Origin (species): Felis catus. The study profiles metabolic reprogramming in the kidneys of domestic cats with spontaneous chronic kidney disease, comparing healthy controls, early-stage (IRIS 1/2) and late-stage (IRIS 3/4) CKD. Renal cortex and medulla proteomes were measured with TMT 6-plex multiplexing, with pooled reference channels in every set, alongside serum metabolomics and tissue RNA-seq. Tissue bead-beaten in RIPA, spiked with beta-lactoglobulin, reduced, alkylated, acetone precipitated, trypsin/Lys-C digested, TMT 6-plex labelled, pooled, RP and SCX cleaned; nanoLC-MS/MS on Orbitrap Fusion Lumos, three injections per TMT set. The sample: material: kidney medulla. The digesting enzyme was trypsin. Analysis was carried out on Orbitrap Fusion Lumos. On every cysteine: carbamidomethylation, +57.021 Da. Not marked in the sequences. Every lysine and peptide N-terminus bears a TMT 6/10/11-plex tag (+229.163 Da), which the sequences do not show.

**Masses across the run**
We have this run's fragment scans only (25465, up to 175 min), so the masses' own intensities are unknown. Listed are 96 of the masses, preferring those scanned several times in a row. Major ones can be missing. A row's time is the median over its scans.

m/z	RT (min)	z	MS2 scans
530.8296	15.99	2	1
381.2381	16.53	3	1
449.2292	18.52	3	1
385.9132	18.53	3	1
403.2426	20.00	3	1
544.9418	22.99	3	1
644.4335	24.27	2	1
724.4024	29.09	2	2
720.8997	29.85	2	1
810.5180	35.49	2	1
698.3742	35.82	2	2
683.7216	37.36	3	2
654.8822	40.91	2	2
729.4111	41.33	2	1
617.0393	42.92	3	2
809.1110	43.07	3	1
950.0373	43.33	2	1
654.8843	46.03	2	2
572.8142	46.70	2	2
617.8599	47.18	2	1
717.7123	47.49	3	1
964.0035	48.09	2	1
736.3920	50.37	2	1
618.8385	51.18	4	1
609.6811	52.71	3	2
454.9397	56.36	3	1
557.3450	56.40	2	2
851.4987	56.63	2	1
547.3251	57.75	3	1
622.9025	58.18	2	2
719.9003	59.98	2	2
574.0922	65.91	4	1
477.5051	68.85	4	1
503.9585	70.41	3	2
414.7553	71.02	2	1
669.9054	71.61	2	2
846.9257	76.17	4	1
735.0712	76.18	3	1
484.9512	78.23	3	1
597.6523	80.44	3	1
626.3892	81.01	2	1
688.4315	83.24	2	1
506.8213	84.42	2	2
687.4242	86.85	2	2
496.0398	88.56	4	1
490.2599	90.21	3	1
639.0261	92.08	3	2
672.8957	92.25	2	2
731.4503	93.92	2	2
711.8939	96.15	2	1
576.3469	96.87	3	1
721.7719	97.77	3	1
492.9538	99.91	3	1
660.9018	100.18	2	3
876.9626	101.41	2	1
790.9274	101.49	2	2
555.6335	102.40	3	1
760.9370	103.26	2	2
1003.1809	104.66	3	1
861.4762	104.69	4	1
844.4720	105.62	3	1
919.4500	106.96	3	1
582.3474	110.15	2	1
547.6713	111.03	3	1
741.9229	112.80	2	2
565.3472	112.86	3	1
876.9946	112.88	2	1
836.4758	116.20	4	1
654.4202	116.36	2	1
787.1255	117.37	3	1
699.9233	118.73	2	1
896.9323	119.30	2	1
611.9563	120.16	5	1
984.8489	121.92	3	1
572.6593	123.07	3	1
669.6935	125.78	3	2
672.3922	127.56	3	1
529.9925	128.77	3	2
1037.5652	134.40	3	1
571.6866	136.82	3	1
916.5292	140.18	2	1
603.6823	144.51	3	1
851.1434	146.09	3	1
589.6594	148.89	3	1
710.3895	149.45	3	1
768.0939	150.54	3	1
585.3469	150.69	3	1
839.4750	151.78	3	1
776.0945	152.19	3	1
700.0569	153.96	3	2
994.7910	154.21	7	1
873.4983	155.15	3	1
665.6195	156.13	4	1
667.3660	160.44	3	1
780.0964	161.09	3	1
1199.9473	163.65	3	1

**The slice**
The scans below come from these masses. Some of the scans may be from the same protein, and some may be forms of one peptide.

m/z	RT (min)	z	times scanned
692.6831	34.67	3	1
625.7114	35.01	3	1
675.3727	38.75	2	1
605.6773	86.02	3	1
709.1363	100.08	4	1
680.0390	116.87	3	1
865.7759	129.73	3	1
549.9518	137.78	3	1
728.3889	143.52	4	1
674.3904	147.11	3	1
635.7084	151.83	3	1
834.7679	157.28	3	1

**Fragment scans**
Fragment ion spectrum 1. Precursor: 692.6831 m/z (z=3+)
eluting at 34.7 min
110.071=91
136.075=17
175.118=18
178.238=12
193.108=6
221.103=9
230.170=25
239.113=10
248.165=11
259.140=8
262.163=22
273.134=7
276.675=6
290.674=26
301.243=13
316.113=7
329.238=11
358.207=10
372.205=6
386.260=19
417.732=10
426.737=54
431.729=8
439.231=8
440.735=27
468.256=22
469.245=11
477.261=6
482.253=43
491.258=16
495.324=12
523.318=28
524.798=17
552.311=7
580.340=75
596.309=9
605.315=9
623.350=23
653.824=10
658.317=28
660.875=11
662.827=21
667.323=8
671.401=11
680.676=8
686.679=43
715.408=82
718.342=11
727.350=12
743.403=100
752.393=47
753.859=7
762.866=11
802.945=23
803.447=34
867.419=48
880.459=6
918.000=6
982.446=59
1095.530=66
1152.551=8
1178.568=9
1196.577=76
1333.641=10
Candidate sequences: {"VGHGYHTLDDEALYTR": "99%"}
Fragment matches: {"110.07": "Imm-H", "136.08": "Imm-Y", "175.12": "y1", "221.10": "int HT-H2O", "230.17": "tag ion", "239.11": "int HT", "259.14": "y2-NH3", "262.16": "b3^2+", "290.67": "b4^2+", "301.24": "a1", "316.11": "int DEA", "329.24": "b1", "372.21": "b5^2+", "386.26": "b2", "431.73": "b6-H2O^2+", "439.23": "y3", "440.74": "b6^2+", "482.25": "b7-H2O^2+", "491.26": "b7^2+", "495.32": "a3", "523.32": "b3", "552.31": "y4", "580.34": "b4", "596.31": "b9-H2O^2+", "605.32": "b9^2+", "623.35": "y5", "653.82": "b10-H2O^2+", "658.32": "y11-H2O^2+", "662.83": "b10^2+", "667.32": "y11^2+", "686.68": "p-H2O^3+", "715.41": "a5", "718.34": "b11-H2O^2+", "727.35": "b11^2+", "743.40": "b5", "752.39": "y6", "753.86": "b12-H2O^2+", "762.87": "b12^2+", "867.42": "y7", "880.46": "b6", "982.45": "y8", "1095.53": "y9", "1178.57": "y10-H2O", "1196.58": "y10", "1333.64": "y11"}

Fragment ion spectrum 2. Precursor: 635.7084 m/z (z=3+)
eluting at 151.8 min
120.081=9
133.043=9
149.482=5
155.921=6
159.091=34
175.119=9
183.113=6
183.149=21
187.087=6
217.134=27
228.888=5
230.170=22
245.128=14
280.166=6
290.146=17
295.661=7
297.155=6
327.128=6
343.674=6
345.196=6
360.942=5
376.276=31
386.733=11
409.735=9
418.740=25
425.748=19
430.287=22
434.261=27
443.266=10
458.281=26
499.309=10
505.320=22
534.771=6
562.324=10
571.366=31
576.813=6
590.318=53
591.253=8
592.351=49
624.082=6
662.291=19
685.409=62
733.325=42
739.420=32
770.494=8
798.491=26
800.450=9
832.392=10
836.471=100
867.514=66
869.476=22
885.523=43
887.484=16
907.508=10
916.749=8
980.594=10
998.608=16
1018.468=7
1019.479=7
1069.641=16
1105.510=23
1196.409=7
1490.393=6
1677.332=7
Candidate sequences: {"DLLNLSLAPFSEK": "99%"}
Fragment matches: {"120.08": "Imm-F", "217.13": "int PF-CO", "230.17": "tag ion", "245.13": "int PF", "345.20": "b1", "376.28": "y1", "409.74": "y5-H2O^2+", "418.74": "y5^2+", "430.29": "a2", "458.28": "b2", "505.32": "y2", "571.37": "b3", "592.35": "y3", "685.41": "b4", "739.42": "y4", "770.49": "a5", "798.49": "b5", "836.47": "y5", "867.51": "b6-H2O", "885.52": "b6", "907.51": "y6", "980.59": "b7-H2O", "998.61": "b7", "1069.64": "b8"}

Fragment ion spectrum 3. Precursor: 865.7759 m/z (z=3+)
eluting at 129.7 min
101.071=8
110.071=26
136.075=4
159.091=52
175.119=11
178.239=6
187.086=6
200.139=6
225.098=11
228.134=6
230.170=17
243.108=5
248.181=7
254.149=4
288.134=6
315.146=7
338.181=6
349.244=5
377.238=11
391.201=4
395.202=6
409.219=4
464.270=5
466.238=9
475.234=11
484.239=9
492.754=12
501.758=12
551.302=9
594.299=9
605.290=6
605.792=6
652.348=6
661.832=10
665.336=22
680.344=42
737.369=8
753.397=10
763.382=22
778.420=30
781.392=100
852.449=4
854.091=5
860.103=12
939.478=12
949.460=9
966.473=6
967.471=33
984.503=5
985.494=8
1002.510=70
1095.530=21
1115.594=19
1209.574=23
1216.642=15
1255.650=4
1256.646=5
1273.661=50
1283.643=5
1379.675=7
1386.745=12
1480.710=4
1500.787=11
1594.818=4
Candidate sequences: {"FSSETWQNLGTLHSLAQAGYR": "99%"}
Fragment matches: {"101.07": "Imm-Q", "110.07": "Imm-H", "136.08": "Imm-Y", "159.09": "Imm-W", "175.12": "y1", "200.14": "int NL-CO", "225.10": "int HS", "228.13": "int NL", "230.17": "tag ion", "243.11": "int QN", "288.13": "int TW", "315.15": "int WQ", "338.18": "y2", "349.24": "a1", "377.24": "b1", "395.20": "y3", "409.22": "int GTLH", "464.27": "b2", "466.24": "y4", "492.75": "y9-H2O^2+", "501.76": "y9^2+", "551.30": "b3", "594.30": "y5", "652.35": "a4", "665.34": "y6", "680.34": "b4", "753.40": "a5", "763.38": "b5-H2O", "778.42": "y7", "781.39": "b5", "860.10": "p-NH3^3+", "939.48": "a6", "949.46": "b6-H2O", "967.47": "b6", "984.50": "y9-H2O", "1002.51": "y9", "1095.53": "b7", "1115.59": "y10", "1209.57": "b8", "1216.64": "y11", "1255.65": "y12-H2O", "1256.65": "y12-NH3", "1273.66": "y12", "1379.68": "b10", "1386.75": "y13", "1500.79": "y14"}

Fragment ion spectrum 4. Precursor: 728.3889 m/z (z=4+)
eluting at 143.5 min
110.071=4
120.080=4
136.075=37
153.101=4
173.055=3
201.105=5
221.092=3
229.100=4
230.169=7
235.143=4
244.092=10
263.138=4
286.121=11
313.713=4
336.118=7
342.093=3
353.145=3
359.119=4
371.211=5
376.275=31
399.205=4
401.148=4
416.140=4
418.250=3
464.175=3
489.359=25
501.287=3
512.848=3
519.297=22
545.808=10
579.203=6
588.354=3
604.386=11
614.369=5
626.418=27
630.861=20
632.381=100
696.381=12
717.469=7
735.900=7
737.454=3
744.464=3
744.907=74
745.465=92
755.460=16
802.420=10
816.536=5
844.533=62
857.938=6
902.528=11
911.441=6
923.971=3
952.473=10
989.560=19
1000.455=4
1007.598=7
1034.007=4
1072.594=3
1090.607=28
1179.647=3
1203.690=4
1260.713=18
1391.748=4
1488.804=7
Candidate sequences: {"TSTLIVYGDQDPMGLTSFEHLK": "99%"}
Fragment matches: {"110.07": "Imm-H", "120.08": "Imm-F", "136.08": "Imm-Y", "173.06": "int GD", "201.11": "int PM-CO", "221.09": "int YG", "229.10": "int PM", "230.17": "tag ion", "235.14": "int VY-CO", "244.09": "int DQ", "263.14": "int VY", "286.12": "int PMG", "313.71": "y3^2+", "336.12": "int YGD", "359.12": "int DQD", "376.28": "y1", "399.21": "int PMGL", "401.15": "int DPMG", "416.14": "int GDQD", "418.25": "b2", "464.18": "int YGDQ", "489.36": "y2", "501.29": "b3-H2O", "519.30": "b3", "545.81": "y7^2+", "604.39": "a4", "614.37": "b4-H2O", "626.42": "y3", "630.86": "y9^2+", "632.38": "b4", "696.38": "y10^2+", "717.47": "a5", "735.90": "y11-H2O^2+", "737.45": "y4-H2O", "744.91": "y11^2+", "745.47": "b5", "755.46": "y4", "802.42": "y12^2+", "816.54": "a6", "844.53": "b6", "857.94": "y13-NH3^2+", "902.53": "y5", "923.97": "y14^2+", "952.47": "y15^2+", "989.56": "y6", "1007.60": "b7", "1034.01": "y16^2+", "1072.59": "y7-H2O", "1090.61": "y7", "1179.65": "b9", "1203.69": "y8", "1260.71": "y9", "1391.75": "y10", "1488.80": "y11"}

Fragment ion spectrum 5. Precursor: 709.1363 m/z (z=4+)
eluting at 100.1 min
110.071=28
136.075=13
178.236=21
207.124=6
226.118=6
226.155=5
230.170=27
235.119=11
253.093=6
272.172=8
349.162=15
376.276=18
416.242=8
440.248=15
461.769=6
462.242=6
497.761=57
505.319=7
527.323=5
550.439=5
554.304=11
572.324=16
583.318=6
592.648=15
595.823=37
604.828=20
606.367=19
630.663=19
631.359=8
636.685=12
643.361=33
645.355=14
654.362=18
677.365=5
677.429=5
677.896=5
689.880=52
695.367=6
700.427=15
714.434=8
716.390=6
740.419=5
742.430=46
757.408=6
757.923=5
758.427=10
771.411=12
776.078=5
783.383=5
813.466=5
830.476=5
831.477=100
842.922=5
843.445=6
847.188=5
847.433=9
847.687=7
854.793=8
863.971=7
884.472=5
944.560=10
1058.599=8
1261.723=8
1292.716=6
Candidate sequences: {"NLDAVHDITVAYPHNIPQTEK": "99%"}
Fragment matches: {"110.07": "Imm-H", "136.08": "Imm-Y", "207.12": "int PH-CO", "226.12": "int PQ", "230.17": "tag ion", "235.12": "int PH", "253.09": "int HD", "349.16": "int PHN", "376.28": "y1", "416.24": "y5^2+", "440.25": "b6^2+", "497.76": "b7^2+", "505.32": "y2", "554.30": "b8^2+", "572.32": "b3", "592.65": "b14^3+", "595.82": "b9-H2O^2+", "604.83": "b9^2+", "606.37": "y3", "630.66": "b15^3+", "643.36": "b4", "645.36": "b10-H2O^2+", "654.36": "b10^2+", "689.88": "b11^2+", "714.43": "a5", "742.43": "b5", "771.41": "b12^2+", "813.47": "y5-H2O", "831.48": "y5", "863.97": "y13^2+", "944.56": "y6", "1058.60": "y7", "1292.72": "y9"}

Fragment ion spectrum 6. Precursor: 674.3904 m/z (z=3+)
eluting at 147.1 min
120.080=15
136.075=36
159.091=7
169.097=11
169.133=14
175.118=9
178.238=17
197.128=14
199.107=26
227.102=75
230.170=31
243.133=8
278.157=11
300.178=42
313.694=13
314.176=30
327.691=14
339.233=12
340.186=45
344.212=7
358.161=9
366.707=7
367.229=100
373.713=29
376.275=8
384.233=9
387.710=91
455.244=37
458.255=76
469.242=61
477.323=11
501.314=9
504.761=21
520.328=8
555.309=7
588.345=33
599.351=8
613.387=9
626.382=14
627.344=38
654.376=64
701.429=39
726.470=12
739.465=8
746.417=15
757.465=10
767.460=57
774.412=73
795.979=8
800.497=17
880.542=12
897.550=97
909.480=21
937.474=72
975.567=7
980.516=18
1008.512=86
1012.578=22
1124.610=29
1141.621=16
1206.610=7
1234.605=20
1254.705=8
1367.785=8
Candidate sequences: {"NNPVLLEDPVLSAIAAR": "99%"}
Fragment matches: {"175.12": "y1", "230.17": "tag ion", "344.21": "b1", "358.16": "int LED", "458.26": "b2", "501.31": "y5", "555.31": "b3", "588.35": "y6", "626.38": "a4", "654.38": "b4", "701.43": "y7", "739.47": "a5", "767.46": "b5", "800.50": "y8", "880.54": "b6", "897.55": "y9", "1012.58": "y10", "1124.61": "b8", "1141.62": "y11", "1254.71": "y12", "1367.79": "y13"}

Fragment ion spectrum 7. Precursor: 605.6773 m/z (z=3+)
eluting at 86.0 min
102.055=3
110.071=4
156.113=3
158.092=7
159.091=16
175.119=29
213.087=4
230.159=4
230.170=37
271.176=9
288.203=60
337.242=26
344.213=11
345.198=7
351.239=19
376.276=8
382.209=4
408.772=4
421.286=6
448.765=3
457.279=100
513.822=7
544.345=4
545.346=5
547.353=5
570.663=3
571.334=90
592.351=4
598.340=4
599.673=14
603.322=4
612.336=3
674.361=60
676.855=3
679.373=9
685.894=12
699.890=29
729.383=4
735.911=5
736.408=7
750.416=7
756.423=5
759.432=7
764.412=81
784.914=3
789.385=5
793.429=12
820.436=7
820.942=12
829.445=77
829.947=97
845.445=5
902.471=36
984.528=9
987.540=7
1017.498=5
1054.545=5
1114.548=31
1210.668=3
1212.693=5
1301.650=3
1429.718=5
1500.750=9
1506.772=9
Candidate sequences: no peptide assigned

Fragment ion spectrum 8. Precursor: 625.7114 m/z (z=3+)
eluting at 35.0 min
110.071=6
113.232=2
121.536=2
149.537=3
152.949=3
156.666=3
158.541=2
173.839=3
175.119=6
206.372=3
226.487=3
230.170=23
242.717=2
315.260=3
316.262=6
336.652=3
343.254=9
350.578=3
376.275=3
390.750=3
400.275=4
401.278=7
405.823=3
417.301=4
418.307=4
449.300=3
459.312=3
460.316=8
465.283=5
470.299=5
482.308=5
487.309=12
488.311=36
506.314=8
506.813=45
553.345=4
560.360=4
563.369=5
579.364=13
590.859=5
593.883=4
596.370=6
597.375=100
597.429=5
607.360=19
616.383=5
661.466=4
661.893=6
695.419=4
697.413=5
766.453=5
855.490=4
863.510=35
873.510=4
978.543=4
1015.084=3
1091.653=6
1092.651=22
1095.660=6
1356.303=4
Candidate sequences: {"AKPAADPAAAAPPLR": "99%"}
Fragment matches: {"175.12": "y1", "230.17": "tag ion", "449.30": "b5^2+", "465.28": "y4-NH3", "482.31": "y4", "506.81": "b6^2+", "553.35": "y5", "590.86": "b8^2+", "607.36": "y6-NH3", "661.89": "b10^2+", "695.42": "y7", "697.41": "b11^2+", "766.45": "y8", "863.51": "y9", "978.54": "y10", "1091.65": "b7-H2O", "1092.65": "b7-NH3"}

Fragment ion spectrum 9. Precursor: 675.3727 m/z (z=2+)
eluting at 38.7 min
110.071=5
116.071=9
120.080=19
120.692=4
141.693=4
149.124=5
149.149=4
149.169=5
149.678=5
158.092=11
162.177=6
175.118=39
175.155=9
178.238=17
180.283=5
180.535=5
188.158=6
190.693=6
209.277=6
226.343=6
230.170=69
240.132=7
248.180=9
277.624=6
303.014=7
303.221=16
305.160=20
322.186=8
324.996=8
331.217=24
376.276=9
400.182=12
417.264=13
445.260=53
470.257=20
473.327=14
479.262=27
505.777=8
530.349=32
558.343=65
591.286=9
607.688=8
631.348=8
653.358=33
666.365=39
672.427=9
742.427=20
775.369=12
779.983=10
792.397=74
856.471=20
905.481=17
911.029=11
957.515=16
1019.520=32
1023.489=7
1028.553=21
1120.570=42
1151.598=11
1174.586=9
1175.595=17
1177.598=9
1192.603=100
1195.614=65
Candidate sequences: {"TNLPSNTAFR": "99%"}
Fragment matches: {"120.08": "Imm-F", "158.09": "y1-NH3", "175.12": "y1", "230.17": "tag ion", "303.22": "a1", "305.16": "y2-NH3", "322.19": "y2", "331.22": "b1", "400.18": "int PSNT", "417.26": "a2", "445.26": "b2", "530.35": "a3", "558.34": "b3", "591.29": "y5-NH3", "666.37": "p-H2O^2+", "742.43": "b5", "775.37": "y7-NH3", "792.40": "y7", "856.47": "b6", "905.48": "y8", "957.52": "b7", "1019.52": "y9", "1028.55": "b8"}

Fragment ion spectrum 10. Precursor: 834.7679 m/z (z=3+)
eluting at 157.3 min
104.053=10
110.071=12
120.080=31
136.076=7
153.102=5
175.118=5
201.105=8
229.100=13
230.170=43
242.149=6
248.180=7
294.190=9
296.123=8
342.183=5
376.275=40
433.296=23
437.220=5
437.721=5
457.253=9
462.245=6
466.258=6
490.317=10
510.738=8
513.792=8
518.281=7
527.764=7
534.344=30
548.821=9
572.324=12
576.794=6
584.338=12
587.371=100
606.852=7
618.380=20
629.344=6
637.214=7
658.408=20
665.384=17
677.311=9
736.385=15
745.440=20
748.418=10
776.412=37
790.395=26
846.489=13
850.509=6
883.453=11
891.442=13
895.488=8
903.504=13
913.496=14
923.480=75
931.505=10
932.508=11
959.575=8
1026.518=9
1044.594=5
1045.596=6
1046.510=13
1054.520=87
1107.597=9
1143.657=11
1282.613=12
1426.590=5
Candidate sequences: {"LNDGFFMPMLGFGTSAPNK": "99%"}
Fragment matches: {"104.05": "Imm-M", "120.08": "Imm-F", "201.11": "int MP-CO", "229.10": "int MP", "230.17": "tag ion", "294.19": "y3^2+", "342.18": "int PML", "376.28": "y1", "490.32": "y2", "572.32": "b3", "587.37": "y3", "629.34": "b4", "658.41": "y4", "745.44": "y5", "748.42": "a5", "776.41": "b5", "846.49": "y6", "895.49": "a6", "903.50": "y7", "923.48": "b6", "1054.52": "b7", "1107.60": "y9", "1282.61": "b9"}
Probably co-isolated: ADCTITM[+15.9949]ADSDLLALMTGK (3+), giving y2 433.30, y3 534.34, y4 665.38, b4 677.31, b5 790.40, b6 891.44

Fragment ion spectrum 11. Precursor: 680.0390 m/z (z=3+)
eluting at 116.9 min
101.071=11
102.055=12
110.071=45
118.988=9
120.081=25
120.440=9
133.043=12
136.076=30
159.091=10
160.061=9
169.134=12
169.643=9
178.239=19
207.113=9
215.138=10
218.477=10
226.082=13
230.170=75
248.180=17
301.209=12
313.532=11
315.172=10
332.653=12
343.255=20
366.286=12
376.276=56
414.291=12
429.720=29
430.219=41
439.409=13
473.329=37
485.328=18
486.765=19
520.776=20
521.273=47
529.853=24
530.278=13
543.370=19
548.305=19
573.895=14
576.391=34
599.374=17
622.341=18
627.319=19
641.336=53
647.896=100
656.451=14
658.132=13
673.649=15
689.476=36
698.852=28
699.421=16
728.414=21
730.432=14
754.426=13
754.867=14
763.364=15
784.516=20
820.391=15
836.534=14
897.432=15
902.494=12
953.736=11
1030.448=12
Candidate sequences: not identified

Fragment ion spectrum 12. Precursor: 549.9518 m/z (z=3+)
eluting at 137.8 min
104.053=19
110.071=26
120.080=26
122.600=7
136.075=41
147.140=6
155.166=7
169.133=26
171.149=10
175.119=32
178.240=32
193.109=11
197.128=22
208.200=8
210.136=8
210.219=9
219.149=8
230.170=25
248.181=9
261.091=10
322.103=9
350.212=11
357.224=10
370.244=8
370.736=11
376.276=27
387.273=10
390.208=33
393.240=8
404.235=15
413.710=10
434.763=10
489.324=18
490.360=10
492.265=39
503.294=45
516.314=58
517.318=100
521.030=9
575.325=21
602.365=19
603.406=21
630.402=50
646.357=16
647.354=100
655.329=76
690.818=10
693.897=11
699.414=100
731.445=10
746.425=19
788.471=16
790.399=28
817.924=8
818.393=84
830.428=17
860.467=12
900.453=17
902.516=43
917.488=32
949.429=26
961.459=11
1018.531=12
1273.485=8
Candidate sequences: {"FDYYMPVIAGSR": "99%"}
Fragment matches: {"104.05": "Imm-M", "120.08": "Imm-F", "136.08": "Imm-Y", "175.12": "y1", "230.17": "tag ion", "350.21": "y7^2+", "390.21": "y4", "492.27": "b2", "503.29": "y5", "602.37": "y6", "655.33": "b3", "699.41": "y7", "790.40": "a4", "818.39": "b4", "949.43": "b5"}

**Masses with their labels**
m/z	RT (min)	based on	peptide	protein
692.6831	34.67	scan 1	VGHGYHTLDDEALYTR	ADA
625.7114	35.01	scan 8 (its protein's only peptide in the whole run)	AKPAADPAAAAPPLR	EGLN1 (rests on one peptide)
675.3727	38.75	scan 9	TNLPSNTAFR	XDH
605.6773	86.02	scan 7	unknown	-
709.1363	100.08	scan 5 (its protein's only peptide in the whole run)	NLDAVHDITVAYPHNIPQTEK	LCLAT1 (rests on one peptide)
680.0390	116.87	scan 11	unknown	-
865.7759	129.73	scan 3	FSSETWQNLGTLHSLAQAGYR	ABHD14B
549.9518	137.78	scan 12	FDYYMPVIAGSR	ADA
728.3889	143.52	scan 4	TSTLIVYGDQDPMGLTSFEHLK	ABHD14B
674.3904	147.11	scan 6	NNPVLLEDPVLSAIAAR	AKR1C3
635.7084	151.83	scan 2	DLLNLSLAPFSEK	TGM2
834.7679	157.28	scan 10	LNDGFFMPMLGFGTSAPNK	AKR1C3

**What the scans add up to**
- Scans 1 and 12: 2 peptides of Adenosine deaminase (ADA, A0ABI7YI20). These scans cover residues 65-76 and 236-251 of its 363 residues.
- Scans 3 and 4: 2 peptides of Putative protein-lysine deacylase ABHD14B (ABHD14B, A0ABI8A1N4). These scans cover residues 43-63 and 152-173 of its 196 residues.
- Scans 6 and 10: 2 peptides of NADP-dependent oxidoreductase domain-containing protein (AKR1C3, A0ABI7XTY8). These scans cover residues 117-135 and 338-354 of its 430 residues.